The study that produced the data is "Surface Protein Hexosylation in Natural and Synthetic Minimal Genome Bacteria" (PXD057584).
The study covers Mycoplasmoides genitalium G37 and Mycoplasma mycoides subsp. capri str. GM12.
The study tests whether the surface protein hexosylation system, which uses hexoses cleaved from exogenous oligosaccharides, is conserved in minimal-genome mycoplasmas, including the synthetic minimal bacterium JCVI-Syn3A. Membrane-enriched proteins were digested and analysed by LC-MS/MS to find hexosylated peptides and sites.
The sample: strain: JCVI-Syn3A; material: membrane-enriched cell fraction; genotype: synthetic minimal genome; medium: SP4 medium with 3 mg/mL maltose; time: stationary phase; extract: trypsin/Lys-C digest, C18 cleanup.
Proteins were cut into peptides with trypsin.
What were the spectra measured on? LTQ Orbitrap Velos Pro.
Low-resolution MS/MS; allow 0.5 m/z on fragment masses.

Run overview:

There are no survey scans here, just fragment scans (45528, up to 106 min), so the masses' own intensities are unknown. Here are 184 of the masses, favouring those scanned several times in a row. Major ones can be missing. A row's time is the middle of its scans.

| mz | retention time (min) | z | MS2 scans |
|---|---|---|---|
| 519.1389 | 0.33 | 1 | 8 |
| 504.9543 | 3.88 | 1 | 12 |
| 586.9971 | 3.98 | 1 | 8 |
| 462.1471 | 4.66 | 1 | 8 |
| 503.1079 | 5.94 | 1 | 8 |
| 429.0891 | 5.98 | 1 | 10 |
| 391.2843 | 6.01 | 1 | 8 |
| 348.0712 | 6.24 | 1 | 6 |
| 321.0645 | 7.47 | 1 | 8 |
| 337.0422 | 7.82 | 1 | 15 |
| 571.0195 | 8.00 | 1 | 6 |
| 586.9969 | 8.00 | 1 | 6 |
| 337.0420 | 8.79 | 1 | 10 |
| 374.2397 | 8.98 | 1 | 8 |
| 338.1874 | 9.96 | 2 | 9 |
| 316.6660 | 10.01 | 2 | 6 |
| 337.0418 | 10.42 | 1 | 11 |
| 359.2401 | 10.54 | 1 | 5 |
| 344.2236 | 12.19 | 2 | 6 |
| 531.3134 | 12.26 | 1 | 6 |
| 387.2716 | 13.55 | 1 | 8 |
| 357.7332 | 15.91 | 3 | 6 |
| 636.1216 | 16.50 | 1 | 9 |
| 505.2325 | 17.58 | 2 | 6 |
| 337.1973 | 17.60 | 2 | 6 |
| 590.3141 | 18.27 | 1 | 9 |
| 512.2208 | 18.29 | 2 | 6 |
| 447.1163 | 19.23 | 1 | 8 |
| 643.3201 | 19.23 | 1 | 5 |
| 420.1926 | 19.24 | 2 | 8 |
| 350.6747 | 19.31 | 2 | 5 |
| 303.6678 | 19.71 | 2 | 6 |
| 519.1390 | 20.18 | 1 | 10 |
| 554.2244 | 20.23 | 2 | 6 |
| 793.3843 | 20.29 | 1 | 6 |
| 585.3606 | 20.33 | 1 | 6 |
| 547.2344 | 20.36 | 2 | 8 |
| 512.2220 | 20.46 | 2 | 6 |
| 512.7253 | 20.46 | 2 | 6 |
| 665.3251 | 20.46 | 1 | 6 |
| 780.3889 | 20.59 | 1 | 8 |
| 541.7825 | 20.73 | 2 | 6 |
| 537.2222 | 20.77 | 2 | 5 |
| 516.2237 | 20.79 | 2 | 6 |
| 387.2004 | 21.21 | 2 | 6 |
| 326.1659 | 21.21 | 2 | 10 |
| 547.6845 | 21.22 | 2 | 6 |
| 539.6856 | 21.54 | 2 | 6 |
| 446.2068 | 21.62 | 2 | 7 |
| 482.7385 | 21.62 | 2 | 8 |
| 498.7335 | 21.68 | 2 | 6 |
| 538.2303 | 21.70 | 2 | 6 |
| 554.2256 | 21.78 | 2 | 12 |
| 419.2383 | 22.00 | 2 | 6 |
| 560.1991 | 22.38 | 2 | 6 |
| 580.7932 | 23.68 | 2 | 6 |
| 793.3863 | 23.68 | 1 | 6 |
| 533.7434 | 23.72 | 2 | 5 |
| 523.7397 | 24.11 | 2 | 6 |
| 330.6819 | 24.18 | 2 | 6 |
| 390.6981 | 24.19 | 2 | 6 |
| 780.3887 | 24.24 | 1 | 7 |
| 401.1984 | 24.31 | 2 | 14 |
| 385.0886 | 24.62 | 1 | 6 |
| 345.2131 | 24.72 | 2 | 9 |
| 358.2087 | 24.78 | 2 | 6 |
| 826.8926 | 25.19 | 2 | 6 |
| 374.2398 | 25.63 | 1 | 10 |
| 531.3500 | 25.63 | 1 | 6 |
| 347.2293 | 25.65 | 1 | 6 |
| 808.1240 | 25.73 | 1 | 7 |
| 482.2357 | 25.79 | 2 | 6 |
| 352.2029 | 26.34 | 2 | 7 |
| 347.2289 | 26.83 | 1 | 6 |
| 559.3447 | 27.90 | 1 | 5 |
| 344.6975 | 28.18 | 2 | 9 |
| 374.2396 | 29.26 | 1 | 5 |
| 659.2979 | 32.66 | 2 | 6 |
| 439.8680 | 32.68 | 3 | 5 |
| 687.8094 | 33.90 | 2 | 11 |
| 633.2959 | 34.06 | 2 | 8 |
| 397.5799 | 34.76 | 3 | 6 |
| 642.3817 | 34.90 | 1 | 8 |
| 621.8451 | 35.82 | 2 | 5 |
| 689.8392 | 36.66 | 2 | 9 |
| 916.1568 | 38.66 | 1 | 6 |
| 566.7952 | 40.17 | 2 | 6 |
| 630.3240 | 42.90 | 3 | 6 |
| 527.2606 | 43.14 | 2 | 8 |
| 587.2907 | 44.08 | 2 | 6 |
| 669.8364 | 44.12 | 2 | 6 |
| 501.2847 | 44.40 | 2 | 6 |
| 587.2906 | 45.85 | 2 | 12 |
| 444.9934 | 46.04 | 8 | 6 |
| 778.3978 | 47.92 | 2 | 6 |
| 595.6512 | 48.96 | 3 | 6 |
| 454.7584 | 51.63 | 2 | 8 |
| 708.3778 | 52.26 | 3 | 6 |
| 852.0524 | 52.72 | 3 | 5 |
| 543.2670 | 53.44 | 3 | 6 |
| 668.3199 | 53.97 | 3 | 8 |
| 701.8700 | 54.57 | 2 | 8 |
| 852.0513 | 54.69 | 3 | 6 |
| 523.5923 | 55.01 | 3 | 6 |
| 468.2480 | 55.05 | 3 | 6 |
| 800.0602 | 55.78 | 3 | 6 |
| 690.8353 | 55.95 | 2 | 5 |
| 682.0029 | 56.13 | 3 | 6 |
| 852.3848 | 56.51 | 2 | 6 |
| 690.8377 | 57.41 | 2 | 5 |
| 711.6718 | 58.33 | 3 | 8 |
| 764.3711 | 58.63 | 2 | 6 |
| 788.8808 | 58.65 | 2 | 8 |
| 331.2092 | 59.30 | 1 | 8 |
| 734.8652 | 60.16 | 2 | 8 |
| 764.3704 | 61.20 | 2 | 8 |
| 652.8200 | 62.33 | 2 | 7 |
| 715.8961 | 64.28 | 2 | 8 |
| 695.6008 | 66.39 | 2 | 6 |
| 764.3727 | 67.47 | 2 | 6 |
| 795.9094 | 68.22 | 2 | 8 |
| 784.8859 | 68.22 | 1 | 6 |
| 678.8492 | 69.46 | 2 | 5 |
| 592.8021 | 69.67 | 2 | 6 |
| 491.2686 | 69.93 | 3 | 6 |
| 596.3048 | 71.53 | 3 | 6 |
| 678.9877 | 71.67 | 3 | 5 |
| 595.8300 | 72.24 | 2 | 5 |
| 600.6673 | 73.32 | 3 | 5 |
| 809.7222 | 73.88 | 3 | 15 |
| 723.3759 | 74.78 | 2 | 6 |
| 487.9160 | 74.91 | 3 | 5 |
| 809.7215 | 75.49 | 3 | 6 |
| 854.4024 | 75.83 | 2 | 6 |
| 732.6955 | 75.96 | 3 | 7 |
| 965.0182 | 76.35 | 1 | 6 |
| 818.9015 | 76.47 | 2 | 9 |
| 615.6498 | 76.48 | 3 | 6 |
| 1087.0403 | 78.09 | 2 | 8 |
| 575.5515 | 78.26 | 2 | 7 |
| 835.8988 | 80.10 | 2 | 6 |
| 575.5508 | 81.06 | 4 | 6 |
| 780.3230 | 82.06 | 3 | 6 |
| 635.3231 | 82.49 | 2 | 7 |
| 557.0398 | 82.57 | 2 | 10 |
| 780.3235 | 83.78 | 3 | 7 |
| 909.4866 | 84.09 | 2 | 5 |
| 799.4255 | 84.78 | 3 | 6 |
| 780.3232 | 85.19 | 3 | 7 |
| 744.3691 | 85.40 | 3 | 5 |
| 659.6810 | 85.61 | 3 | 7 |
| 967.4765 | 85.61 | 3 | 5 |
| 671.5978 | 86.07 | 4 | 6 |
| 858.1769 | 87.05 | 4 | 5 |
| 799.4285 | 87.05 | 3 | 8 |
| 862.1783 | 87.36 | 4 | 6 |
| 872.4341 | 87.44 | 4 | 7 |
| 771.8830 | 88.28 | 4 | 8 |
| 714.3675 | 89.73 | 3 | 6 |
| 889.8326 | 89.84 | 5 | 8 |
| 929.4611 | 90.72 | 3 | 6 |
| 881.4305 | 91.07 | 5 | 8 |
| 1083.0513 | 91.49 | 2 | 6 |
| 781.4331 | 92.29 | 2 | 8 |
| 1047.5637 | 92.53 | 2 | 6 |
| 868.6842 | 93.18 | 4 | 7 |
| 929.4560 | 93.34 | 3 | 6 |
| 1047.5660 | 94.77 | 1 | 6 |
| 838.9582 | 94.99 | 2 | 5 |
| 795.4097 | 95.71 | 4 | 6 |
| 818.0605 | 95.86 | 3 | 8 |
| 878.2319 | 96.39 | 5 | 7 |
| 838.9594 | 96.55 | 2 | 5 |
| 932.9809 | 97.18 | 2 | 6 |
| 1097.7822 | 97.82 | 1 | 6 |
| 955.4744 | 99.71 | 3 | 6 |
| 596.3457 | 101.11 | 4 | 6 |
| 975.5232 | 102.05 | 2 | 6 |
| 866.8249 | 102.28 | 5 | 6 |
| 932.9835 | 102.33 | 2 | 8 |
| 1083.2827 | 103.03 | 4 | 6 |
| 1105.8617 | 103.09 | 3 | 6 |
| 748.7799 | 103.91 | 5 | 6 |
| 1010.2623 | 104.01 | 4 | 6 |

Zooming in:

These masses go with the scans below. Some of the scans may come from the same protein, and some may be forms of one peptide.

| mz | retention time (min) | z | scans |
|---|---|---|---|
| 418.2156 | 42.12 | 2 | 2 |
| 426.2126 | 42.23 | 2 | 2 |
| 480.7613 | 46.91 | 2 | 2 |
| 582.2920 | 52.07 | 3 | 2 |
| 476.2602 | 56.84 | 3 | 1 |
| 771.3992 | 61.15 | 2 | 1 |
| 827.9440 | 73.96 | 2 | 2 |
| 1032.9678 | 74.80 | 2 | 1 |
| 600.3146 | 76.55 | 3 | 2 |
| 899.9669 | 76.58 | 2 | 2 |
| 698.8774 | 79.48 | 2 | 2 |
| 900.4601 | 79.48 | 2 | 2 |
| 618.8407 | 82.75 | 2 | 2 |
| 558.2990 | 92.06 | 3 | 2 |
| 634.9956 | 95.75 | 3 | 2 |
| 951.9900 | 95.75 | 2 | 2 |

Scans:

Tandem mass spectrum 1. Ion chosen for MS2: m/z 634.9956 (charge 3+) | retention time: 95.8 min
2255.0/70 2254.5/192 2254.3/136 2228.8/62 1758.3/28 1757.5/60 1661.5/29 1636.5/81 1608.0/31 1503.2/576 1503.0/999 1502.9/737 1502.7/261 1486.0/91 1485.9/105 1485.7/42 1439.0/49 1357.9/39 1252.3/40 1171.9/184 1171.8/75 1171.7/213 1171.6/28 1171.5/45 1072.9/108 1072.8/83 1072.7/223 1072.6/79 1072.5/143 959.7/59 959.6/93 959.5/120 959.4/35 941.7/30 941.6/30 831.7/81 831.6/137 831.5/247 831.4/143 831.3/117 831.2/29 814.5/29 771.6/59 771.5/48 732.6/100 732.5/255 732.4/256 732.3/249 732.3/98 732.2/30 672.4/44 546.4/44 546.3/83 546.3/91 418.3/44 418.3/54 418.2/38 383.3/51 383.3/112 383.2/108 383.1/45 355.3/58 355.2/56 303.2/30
Call: ETGLPIYNAIVWQDQR, probability 90%
Protein: Glycerol kinase (glpK, Q6MTY7, Mycoplasma mycoides)
Peak assignments: y2 303.2; b4-H2O 383.3; y3 418.3; y4 546.3; y5 732.4; y6-NH3 814.5; y6 831.5; b9-H2O 941.7; b9 959.5; b10 1072.7; b11 1171.7; b12 1357.9; b13 1485.9; y12 1503.0

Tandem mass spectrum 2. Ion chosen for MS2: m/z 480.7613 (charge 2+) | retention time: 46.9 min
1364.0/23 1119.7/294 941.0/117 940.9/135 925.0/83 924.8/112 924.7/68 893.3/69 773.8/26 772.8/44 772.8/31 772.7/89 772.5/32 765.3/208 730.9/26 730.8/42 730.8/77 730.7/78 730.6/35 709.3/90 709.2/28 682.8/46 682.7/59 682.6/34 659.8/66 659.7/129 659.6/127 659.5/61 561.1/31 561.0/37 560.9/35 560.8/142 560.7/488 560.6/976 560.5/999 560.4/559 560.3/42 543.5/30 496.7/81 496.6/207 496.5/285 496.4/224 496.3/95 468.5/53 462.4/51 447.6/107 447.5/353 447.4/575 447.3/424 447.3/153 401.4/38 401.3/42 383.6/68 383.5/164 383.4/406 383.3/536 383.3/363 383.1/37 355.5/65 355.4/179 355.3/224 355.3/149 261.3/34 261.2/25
Call: ETAVIWNK, probability 90%
Protein: Glycerol kinase (glpK, Q6MTY7, Mycoplasma mycoides)
Peak assignments: y2 261.3; b4-H2O 383.3; b4 401.3; y3 447.4; b5-H2O 496.5; y4-NH3 543.5; y4 560.5; y5 659.7; b6-H2O 682.7; y6 730.7

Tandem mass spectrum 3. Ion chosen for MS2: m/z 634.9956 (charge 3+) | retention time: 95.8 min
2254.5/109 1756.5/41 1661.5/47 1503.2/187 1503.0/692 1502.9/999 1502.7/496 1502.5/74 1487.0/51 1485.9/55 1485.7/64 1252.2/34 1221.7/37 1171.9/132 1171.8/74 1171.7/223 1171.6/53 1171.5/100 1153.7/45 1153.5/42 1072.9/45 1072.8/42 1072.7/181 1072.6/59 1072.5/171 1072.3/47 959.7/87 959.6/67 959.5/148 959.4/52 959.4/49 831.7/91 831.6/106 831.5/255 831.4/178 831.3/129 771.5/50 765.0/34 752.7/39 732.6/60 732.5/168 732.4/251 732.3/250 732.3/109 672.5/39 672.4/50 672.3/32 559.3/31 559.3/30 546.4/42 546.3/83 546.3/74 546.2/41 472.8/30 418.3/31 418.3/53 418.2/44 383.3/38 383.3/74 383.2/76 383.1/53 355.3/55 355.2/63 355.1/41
The same precursor as scan 1 and at about the same time. The peaks in common include that scan's b10, b11, b13, y3, y4, y5, y6 and y12.
Call: ETGLPIYNAIVWQDQR, probability 90%
Protein: Glycerol kinase (glpK, Q6MTY7, Mycoplasma mycoides)
Peak assignments: b4-H2O 383.2; y3 418.3; y7(2+) 472.8; y4 546.3; y5 732.4; y6 831.5; b9 959.5; b10 1072.7; b11-H2O 1153.7; b11 1171.7; b13 1485.9; b13 13C 1487.0; y12 1502.9

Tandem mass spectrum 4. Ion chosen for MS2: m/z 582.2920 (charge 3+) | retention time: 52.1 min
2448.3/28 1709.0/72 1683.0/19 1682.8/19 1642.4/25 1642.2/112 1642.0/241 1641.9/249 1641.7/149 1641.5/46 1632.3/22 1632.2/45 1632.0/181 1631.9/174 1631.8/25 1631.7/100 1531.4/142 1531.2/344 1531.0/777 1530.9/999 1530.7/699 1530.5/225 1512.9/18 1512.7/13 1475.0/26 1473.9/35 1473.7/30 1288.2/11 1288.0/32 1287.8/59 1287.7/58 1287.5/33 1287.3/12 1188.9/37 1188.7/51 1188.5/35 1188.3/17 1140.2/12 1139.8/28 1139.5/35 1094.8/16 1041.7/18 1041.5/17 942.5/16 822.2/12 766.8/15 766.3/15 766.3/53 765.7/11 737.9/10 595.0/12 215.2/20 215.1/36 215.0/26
Call: LTGGEVFVTDHTNAQR, probability 90%
Protein: Glycerol kinase (glpK, Q6MTY7, Mycoplasma mycoides)
Peak assignments: b2 215.1; y14(2+) 766.3; y8 942.5; y9 1041.7; y10 1188.7; y11 1287.8; y13 1473.9; y13 13C 1475.0; y14 1530.9; y15 1632.0

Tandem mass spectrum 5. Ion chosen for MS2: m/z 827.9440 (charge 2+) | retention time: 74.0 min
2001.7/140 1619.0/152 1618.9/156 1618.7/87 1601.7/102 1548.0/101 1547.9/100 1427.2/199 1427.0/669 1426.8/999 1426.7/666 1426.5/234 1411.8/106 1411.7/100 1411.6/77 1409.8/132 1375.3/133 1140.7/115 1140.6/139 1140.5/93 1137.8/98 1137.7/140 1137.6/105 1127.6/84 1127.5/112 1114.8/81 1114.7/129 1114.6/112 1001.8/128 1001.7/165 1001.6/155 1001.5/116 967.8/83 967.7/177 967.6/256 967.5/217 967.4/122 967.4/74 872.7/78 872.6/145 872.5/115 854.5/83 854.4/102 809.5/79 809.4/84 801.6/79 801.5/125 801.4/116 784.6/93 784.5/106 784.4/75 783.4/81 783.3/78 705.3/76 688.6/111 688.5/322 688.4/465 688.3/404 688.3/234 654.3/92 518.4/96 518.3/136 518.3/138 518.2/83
Call: IDPSQIEAIGITNQR, probability 99%
Protein: Glycerol kinase (glpK, Q6MTY7, Mycoplasma mycoides)
Peak assignments: y4 518.3; b6 654.3; y6 688.4; b7 783.4; y7-NH3 784.5; y7 801.5; b8 854.4; y8 872.6; b9 967.6; y9 1001.7; y10 1114.7; b11 1137.7; y13-NH3 1409.8; y13 1426.8

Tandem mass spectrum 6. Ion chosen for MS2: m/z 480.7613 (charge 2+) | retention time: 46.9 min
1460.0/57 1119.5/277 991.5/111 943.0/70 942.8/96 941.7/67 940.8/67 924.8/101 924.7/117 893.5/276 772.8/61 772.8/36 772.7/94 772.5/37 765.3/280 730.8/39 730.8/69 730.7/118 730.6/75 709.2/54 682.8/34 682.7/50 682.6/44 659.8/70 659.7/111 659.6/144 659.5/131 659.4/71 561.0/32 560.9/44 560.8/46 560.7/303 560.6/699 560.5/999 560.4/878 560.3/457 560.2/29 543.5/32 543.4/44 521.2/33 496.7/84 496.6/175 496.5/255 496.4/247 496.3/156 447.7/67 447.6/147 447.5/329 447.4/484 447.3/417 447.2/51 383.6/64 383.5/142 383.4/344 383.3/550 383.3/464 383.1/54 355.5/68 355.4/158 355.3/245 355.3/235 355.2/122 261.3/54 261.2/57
The same precursor as scan 2 and at about the same time. Shared peaks include scan 2's y2, y3, y4, y5 and y6.
Call: ETAVIWNK, probability 90%
Protein: Glycerol kinase (glpK, Q6MTY7, Mycoplasma mycoides)
Peak assignments: y2 261.2; b4-H2O 383.3; y3 447.4; b5-H2O 496.5; y4-NH3 543.4; y4 560.5; y5 659.6; b6-H2O 682.7; y6 730.7

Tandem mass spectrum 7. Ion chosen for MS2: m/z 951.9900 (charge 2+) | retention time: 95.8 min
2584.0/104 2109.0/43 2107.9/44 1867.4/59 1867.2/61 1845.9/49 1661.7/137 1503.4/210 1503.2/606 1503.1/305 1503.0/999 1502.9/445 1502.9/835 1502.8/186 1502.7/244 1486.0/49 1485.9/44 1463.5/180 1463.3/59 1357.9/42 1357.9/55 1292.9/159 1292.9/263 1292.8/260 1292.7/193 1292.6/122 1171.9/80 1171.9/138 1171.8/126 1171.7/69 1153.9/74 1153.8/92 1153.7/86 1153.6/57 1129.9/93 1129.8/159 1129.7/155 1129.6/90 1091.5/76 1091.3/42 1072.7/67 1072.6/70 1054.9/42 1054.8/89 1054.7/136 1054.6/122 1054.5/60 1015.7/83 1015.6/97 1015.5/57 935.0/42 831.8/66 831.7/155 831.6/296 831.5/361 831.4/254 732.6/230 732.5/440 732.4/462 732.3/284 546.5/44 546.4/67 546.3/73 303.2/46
Same neutral mass as scan 1, at another charge and at about the same time. The peaks in common include that scan's b11, b12, b13, y2, y4, y5, y6 and y12.
Call: ETGLPIYNAIVWQDQR, probability 90%
Protein: Glycerol kinase (glpK, Q6MTY7, Mycoplasma mycoides)
Peak assignments: y2 303.2; y4 546.3; y5 732.4; y6 831.5; y8 1015.6; b10-H2O 1054.7; b10 1072.6; y9 1129.8; b11-H2O 1153.8; b11 1171.9; y10 1292.9; b12 1357.9; b13 1486.0; y12 1503.0

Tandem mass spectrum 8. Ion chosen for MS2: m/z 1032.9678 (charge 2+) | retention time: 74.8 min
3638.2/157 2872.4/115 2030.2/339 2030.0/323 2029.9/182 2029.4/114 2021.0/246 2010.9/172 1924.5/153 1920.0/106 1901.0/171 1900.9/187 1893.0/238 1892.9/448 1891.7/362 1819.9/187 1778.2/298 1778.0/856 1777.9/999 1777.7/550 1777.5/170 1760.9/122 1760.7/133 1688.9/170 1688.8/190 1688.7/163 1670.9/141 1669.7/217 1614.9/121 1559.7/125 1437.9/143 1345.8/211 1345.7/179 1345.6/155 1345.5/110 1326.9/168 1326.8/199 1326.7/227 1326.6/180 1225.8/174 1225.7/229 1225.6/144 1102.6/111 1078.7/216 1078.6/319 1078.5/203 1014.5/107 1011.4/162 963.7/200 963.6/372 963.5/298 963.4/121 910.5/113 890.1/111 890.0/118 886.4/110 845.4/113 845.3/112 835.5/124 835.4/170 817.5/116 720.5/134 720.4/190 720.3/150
Call: TADYC[Carbamidomethyl]QTFDKDTLEMVK, probability 99%
Protein: Glycerol kinase (glpK, Q6MTY7, Mycoplasma mycoides)
Peak assignments: y6 720.4; y7-H2O 817.5; y7 835.4; b15(2+) 910.5; y8 963.6; y9 1078.6; b9 1102.6; y10 1225.7; y11 1326.7; b11 1345.8; y12-NH3 1437.9; b13 1559.7; y13 1614.9; b14 1688.8; y14-NH3 1760.9; y14 1777.9; b15 1819.9; y15 1893.0; b16-H2O 1900.9

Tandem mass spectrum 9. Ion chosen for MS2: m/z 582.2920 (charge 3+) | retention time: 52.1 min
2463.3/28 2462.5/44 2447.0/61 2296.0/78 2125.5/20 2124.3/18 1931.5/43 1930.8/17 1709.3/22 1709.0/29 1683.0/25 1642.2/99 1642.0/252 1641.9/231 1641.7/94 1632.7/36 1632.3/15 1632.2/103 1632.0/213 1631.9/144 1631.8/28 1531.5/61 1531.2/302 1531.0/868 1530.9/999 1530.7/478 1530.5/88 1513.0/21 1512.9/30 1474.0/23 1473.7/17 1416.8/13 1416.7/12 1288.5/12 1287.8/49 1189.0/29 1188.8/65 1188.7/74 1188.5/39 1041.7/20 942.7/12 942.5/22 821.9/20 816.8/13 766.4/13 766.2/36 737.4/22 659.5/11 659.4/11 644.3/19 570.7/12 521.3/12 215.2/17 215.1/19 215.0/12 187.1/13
Same precursor as scan 4 and at about the same time. The peaks in common include scan 4's y8, y9, y10, y11, y13, y14, y14(2+) and y15.
Call: LTGGEVFVTDHTNAQR, probability 90%
Protein: Glycerol kinase (glpK, Q6MTY7, Mycoplasma mycoides)
Peak assignments: y13(2+) 737.4; y14(2+) 766.2; y8 942.5; y9 1041.7; y10 1188.7; y11 1287.8; y12 1416.8; y13 1474.0; y14-H2O 1512.9; y14 1530.9; y15 1632.0

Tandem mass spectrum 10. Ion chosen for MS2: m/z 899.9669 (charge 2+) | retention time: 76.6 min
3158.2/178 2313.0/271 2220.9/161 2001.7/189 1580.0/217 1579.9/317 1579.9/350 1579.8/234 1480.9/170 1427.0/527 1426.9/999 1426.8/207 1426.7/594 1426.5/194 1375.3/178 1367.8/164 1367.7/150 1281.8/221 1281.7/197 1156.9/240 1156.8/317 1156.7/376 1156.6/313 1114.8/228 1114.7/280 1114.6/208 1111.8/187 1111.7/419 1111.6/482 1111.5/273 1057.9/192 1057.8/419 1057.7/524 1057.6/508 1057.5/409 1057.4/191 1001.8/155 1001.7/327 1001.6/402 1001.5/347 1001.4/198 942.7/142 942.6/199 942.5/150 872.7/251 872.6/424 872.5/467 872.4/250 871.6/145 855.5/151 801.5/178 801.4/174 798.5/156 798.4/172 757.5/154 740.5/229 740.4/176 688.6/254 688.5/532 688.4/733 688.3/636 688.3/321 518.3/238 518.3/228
Relative to scan 5, this peptide measures about 144.05 Da heavier. The peaks in common include that scan's y4, y6, y7, y8, y9, y10 and y13. Shifted by that mass: that scan's b6 to 798.4 (b8 here), b9 to 1111.6 (b11 here), b11 to 1281.8 (b13 here).
Call: SGIDPSQIEAIGITNQR, probability 90%
Protein: Glycerol kinase (glpK, Q6MTY7, Mycoplasma mycoides)
Peak assignments: y4 518.3; y6 688.4; b8 798.4; y7 801.5; y8-NH3 855.5; y8 872.5; y9 1001.6; b11 1111.6; y10 1114.7; b13 1281.8; y13 1426.9

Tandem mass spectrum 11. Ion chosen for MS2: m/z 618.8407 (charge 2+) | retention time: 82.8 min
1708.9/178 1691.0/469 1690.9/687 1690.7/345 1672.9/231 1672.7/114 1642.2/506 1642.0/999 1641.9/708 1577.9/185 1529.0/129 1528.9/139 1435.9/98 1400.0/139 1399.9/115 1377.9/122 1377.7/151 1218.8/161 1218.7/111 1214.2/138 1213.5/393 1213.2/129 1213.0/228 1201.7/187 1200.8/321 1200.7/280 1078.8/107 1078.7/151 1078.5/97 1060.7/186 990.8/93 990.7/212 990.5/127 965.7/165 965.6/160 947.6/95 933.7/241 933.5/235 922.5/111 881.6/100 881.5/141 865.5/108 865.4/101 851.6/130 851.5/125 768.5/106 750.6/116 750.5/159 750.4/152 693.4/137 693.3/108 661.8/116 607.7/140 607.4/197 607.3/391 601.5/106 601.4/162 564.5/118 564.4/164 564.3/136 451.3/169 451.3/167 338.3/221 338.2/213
Call: GTINTWLIYR, probability 90%
Protein: Glycerol kinase (glpK, Q6MTY7, Mycoplasma mycoides)
Peak assignments: y2 338.3; y3 451.3; y4 564.4; y5 750.5; b7-H2O 768.5; y6 851.6; b8-H2O 881.5; y7-H2O 947.6; y7 965.7; y8-H2O 1060.7; y8 1078.7

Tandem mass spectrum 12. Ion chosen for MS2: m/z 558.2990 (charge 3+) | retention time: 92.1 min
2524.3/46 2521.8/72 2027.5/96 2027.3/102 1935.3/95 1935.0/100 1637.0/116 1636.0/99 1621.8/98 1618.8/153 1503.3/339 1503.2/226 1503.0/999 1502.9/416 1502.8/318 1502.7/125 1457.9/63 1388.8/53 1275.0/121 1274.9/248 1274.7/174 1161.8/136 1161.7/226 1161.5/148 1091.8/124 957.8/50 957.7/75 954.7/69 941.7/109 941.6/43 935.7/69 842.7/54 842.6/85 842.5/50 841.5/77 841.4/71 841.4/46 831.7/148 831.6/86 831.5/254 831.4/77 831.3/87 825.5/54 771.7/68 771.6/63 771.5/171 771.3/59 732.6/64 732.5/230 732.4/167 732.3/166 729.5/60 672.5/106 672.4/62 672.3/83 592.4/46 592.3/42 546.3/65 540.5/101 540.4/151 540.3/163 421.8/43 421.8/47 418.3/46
Against scan 1, this peptide measures about 230.09 Da lighter. The peaks in common include that scan's y3, y4, y5, y6 and y12. Moved by the same mass: that scan's b9 to 729.5 (b7 here), b10 to 842.6 (b8 here), b11 to 941.7 (b9 here).
Call: GLPIYNAIVWQDQR, probability 90%
Protein: Glycerol kinase (glpK, Q6MTY7, Mycoplasma mycoides)
Peak assignments: y3 418.3; b8(2+) 421.8; y4 546.3; b7 729.5; y5 732.5; b8-NH3 825.5; y6 831.5; b8 842.6; b9 941.7; y10-H2O 1274.7; y11-NH3 1388.8; y12 1503.0

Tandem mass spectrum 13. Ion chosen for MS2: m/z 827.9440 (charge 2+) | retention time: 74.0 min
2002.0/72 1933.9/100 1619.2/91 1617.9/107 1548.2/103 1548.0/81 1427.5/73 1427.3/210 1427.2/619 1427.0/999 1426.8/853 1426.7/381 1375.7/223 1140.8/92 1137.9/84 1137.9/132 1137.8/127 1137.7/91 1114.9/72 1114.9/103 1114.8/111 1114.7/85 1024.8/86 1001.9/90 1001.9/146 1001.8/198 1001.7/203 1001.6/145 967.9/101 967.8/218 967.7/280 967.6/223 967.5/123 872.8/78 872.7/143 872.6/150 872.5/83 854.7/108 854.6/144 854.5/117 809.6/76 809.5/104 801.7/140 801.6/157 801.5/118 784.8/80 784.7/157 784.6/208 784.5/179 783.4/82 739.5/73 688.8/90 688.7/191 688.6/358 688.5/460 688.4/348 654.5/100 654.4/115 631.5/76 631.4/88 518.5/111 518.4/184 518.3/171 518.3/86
Same precursor as scan 5 and at about the same time. The peaks in common include scan 5's b11, y4, y6, y7, y8, y9, y10 and y13.
Call: IDPSQIEAIGITNQR, probability 90%
Protein: Glycerol kinase (glpK, Q6MTY7, Mycoplasma mycoides)
Peak assignments: y4 518.4; y5 631.4; b6 654.4; y6 688.5; b7 783.4; y7-NH3 784.6; y7 801.6; b8 854.6; y8 872.6; b9 967.7; y9 1001.7; b10 1024.8; y10 1114.8; b11 1137.9; y13 1427.0

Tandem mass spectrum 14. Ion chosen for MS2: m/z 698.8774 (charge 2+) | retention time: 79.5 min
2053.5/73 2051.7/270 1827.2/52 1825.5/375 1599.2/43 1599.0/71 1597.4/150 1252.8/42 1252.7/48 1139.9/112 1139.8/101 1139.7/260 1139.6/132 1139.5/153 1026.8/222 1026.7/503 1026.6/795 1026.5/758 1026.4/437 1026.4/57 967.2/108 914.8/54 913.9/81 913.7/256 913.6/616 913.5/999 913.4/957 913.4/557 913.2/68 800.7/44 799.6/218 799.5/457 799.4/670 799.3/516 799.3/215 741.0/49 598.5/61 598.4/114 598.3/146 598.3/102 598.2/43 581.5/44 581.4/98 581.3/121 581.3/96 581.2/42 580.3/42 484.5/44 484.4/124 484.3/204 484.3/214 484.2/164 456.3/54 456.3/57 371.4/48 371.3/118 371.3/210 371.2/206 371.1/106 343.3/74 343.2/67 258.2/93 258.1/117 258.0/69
Call: SGLIINPYFSGTK, probability 90%
Protein: Glycerol kinase (glpK, Q6MTY7, Mycoplasma mycoides)
Peak assignments: b3 258.1; a4 343.3; b4 371.3; a5 456.3; b5 484.3; b6-H2O 580.3; b6-NH3 581.3; b6 598.3; y7 799.4; y8 913.5; y9 1026.6; y10 1139.7; y11 1252.7

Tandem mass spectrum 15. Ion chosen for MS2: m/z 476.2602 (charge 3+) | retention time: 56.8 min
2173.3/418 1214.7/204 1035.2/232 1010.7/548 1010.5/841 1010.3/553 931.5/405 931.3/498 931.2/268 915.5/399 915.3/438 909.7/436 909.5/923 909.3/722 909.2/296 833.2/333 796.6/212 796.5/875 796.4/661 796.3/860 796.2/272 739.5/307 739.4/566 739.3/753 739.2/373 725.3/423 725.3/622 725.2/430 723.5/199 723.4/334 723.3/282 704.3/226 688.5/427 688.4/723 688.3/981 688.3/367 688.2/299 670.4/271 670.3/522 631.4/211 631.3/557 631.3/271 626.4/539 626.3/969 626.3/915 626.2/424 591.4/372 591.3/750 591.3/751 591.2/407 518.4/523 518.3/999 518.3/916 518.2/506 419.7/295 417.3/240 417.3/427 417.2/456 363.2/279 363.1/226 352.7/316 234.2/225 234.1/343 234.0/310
Compared with scan 5, this peptide measures about 228.11 Da lighter. Recurring here: scan 5's y4 and y6. Shifted by that mass: scan 5's b8 to 626.3 (b6 here), b9 to 739.3 (b7 here), b11 to 909.5 (b9 here).
Call: PSQIEAIGITNQR, probability 85%
Protein: Glycerol kinase (glpK, Q6MTY7, Mycoplasma mycoides)
Peak assignments: y3 417.2; y4 518.3; b6 626.3; y5 631.3; y6-H2O 670.4; y6 688.3; b7 739.3; b8 796.5; b9 909.5; b10 1010.5

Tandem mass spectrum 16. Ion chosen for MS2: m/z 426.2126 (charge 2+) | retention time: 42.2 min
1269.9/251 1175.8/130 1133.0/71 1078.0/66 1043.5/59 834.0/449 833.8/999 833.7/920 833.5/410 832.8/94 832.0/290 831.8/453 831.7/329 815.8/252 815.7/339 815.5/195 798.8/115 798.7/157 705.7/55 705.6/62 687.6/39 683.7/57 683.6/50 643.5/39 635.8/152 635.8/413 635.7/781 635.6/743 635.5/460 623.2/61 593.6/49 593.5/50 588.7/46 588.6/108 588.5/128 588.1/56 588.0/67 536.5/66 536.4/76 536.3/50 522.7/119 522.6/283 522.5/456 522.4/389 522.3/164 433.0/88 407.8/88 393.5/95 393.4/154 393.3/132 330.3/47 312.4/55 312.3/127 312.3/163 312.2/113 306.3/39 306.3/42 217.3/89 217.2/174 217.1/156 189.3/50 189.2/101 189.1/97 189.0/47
Call: DTLEM[Oxidation]VK, probability 90%
Protein: Glycerol kinase (glpK, Q6MTY7, Mycoplasma mycoides)
Peak assignments: a2 189.2; b2 217.2; b3-H2O 312.3; b3 330.3; y3 393.4; y4 522.5; b5-H2O 588.5; y5 635.7; b6-H2O 687.6; b6 705.6

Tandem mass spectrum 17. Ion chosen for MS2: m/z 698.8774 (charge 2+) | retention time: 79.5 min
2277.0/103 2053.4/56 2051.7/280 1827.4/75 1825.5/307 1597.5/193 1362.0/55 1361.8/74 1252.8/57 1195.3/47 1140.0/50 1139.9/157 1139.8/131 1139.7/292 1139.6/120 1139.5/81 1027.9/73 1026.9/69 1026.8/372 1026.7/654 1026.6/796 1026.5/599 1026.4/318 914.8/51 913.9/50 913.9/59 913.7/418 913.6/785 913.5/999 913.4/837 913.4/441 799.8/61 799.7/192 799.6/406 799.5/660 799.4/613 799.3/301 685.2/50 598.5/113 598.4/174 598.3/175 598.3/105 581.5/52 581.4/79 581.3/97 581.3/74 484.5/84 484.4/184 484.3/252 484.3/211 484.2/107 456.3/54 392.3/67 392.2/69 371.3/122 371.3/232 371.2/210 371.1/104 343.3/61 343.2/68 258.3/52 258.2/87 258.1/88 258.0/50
Same precursor as scan 14 and at about the same time. Recurring here: that scan's b4, b5, b6, y7, y8, y9, y10 and y11.
Call: SGLIINPYFSGTK, probability 99%
Protein: Glycerol kinase (glpK, Q6MTY7, Mycoplasma mycoides)
Peak assignments: b3 258.1; a4 343.3; b4 371.3; y4 392.2; a5 456.3; b5 484.3; b6-NH3 581.3; b6 598.3; y7 799.5; y8 913.5; y9 1026.6; y10 1139.7; y11 1252.8

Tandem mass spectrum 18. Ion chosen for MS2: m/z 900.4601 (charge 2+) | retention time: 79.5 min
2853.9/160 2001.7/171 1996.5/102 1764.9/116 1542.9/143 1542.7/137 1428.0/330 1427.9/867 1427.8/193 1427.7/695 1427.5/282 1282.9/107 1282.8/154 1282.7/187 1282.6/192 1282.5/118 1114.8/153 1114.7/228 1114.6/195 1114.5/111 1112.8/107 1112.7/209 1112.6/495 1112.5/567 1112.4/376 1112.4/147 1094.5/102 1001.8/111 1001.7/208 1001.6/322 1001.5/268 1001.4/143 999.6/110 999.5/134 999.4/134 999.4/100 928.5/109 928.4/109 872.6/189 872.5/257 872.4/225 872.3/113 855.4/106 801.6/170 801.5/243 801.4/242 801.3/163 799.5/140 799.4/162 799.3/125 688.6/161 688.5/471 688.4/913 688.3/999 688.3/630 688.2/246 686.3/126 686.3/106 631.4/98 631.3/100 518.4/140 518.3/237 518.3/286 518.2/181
Relative to scan 10, the neutral mass is about 0.99 Da heavier. Shared peaks include scan 10's y4, y6, y7, y8, y9 and y10.
Call: SGIDPSQ[Deamidated]IEAIGITNQR, probability 95%
Protein: Glycerol kinase (glpK, Q6MTY7, Mycoplasma mycoides)
Peak assignments: y4 518.3; y5 631.3; b7 686.3; y6 688.3; b8 799.4; y7 801.5; y8-NH3 855.4; y8 872.5; b9 928.4; b10 999.4; y9 1001.6; b11-H2O 1094.5; b11 1112.5; y10 1114.7; b13 1282.6; y13 1427.9; y14 1542.9

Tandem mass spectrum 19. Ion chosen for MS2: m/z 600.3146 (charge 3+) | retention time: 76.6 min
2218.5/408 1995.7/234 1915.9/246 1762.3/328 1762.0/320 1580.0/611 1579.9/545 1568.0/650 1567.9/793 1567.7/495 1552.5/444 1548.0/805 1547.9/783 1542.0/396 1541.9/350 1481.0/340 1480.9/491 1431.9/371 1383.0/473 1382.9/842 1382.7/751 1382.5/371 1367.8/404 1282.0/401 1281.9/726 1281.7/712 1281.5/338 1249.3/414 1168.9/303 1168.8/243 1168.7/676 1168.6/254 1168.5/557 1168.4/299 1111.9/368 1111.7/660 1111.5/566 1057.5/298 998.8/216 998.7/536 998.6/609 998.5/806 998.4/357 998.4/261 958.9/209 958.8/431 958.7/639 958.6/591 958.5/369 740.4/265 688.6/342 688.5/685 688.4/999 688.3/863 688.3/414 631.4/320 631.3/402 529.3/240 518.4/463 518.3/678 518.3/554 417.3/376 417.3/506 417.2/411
Same neutral mass as scan 10, in a different charge state and at about the same time. The peaks in common include scan 10's b11, b13, y4 and y6.
Call: SGIDPSQIEAIGITNQR, probability 90%
Protein: Glycerol kinase (glpK, Q6MTY7, Mycoplasma mycoides)
Peak assignments: y3 417.3; y4 518.3; a6 529.3; y5 631.3; y6 688.4; b10 998.5; b11 1111.7; b12 1168.7; b13 1281.9; b14 1382.9; y14 1542.0

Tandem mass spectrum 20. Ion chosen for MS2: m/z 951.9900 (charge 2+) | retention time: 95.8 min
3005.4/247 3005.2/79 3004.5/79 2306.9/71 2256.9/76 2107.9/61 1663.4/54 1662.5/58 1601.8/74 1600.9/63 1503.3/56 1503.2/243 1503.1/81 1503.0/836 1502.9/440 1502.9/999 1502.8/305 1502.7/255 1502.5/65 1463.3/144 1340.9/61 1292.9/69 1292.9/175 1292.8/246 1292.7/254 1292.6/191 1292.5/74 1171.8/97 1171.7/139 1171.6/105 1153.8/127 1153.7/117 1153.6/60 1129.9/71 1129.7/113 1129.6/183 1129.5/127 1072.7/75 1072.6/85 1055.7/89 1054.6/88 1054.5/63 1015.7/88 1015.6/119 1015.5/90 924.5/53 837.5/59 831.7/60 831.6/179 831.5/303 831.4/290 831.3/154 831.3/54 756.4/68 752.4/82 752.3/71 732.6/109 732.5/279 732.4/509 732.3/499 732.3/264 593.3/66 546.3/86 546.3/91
The same precursor as scan 7 and at about the same time. The peaks in common include scan 7's b11, y4, y5, y6, y8, y9, y10 and y12.
Call: ETGLPIYNAIVWQDQR, probability 99%
Protein: Glycerol kinase (glpK, Q6MTY7, Mycoplasma mycoides)
Peak assignments: y4 546.3; b6-H2O 593.3; y5 732.4; y12(2+) 752.3; b7-H2O 756.4; y6 831.5; y8 1015.6; b10-H2O 1054.6; b10-NH3 1055.7; b10 1072.6; y9 1129.6; b11-H2O 1153.8; b11 1171.7; y10 1292.7; b12-NH3 1340.9; y12 1502.9; b14 1600.9; b14 13C 1601.8

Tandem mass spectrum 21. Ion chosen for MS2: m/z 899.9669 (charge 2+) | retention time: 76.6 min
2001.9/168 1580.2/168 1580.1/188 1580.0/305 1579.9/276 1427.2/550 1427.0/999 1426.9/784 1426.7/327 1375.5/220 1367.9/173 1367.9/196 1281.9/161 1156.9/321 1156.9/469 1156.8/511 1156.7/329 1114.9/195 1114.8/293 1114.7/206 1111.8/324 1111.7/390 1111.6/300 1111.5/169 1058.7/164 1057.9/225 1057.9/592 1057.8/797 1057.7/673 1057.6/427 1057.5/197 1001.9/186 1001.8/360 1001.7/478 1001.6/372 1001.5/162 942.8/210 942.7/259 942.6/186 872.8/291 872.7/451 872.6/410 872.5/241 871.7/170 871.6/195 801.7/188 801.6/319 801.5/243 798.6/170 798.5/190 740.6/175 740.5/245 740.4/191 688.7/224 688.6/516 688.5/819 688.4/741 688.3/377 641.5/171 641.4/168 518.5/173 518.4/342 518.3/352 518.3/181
Same precursor as scan 10 and at about the same time. The peaks in common include that scan's b13, y4, y6, y7, y8, y9, y10 and y13.
Call: SGIDPSQIEAIGITNQR, probability 90%
Protein: Glycerol kinase (glpK, Q6MTY7, Mycoplasma mycoides)
Peak assignments: y4 518.3; y6 688.5; b8 798.5; y7 801.6; y8 872.7; y9 1001.7; b11 1111.7; y10 1114.8; b13 1281.9; y13 1427.0

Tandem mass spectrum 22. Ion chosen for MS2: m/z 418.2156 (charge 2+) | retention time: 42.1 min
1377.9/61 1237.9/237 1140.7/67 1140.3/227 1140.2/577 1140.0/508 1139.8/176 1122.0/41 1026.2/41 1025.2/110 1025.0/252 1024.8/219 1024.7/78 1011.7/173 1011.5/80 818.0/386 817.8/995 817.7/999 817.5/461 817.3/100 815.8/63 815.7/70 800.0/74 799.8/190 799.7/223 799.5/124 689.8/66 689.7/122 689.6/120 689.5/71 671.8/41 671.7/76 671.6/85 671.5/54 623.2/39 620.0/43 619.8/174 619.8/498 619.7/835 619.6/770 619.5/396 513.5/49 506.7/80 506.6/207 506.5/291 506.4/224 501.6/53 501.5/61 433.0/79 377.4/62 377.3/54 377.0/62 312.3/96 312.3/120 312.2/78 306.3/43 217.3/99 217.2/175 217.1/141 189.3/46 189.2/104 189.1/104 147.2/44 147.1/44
Compared with scan 16, this peptide measures about 15.99 Da lighter. Shared peaks include that scan's b2. Moved by the same mass: that scan's b6 to 689.7, y3 to 377.4, y4 to 506.5, y5 to 619.7.
Call: DTLEMVK, probability 90%
Protein: Glycerol kinase (glpK, Q6MTY7, Mycoplasma mycoides)
Peak assignments: y1 147.2; a2 189.1; b2 217.2; b3-H2O 312.3; y3 377.4; y4 506.5; y5 619.7; b6-H2O 671.6; b6 689.7

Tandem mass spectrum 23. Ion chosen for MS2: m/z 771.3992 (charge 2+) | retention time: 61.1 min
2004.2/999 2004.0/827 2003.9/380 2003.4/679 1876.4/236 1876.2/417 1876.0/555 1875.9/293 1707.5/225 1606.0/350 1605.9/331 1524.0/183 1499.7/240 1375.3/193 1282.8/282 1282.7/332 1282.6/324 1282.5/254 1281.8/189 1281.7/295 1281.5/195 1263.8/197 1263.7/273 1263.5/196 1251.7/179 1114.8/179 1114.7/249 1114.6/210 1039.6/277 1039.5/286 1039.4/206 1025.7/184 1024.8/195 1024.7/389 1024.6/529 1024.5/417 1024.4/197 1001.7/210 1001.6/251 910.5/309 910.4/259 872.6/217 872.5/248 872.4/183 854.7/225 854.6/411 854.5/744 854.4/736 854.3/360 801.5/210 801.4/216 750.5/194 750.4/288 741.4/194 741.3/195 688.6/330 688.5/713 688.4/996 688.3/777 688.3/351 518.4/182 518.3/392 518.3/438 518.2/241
Compared with scan 5, this peptide measures about 113.09 Da lighter. Recurring here: scan 5's y4, y6, y7, y8, y9 and y10. Moved by the same mass: that scan's b8 to 741.3 (b7 here), b9 to 854.5 (b8 here), b11 to 1024.6 (b10 here).
Call: DPSQIEAIGITNQR, probability 90%
Protein: Glycerol kinase (glpK, Q6MTY7, Mycoplasma mycoides)
Peak assignments: y4 518.3; y6 688.4; b7 741.3; y7 801.4; b8 854.5; y8 872.5; y9 1001.6; b10 1024.6; y10 1114.7

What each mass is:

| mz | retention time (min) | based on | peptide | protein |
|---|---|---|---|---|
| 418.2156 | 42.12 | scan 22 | DTLEMVK | glpK |
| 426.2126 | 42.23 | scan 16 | DTLEM[Oxidation]VK | glpK |
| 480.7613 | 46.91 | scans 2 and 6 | ETAVIWNK | glpK |
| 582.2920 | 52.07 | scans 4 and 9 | LTGGEVFVTDHTNAQR | glpK |
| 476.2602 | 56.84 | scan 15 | PSQIEAIGITNQR | glpK |
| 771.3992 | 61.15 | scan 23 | DPSQIEAIGITNQR | glpK |
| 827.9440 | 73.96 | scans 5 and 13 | IDPSQIEAIGITNQR | glpK |
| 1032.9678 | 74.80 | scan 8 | TADYC[Carbamidomethyl]QTFDKDTLEMVK | glpK |
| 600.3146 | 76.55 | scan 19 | SGIDPSQIEAIGITNQR | glpK |
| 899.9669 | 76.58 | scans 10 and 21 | SGIDPSQIEAIGITNQR | glpK |
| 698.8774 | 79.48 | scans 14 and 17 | SGLIINPYFSGTK | glpK |
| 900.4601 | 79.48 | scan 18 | SGIDPSQ[Deamidated]IEAIGITNQR | glpK |
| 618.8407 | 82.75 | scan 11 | GTINTWLIYR | glpK |
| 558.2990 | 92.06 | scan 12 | GLPIYNAIVWQDQR | glpK |
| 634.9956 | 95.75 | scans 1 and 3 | ETGLPIYNAIVWQDQR | glpK |
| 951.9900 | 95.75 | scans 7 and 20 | ETGLPIYNAIVWQDQR | glpK |

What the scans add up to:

- Scans 1, 2, 3, 4, 5, 6, 7, 8, 9, 10, 11, 12, 13, 14, 15, 16, 17, 18, 19, 20, 21, 22 and 23: 12 peptides of Glycerol kinase (glpK, Q6MTY7, Mycoplasma mycoides). These scans cover residues 69-126, 129-141 and 164-189 of its 505 residues.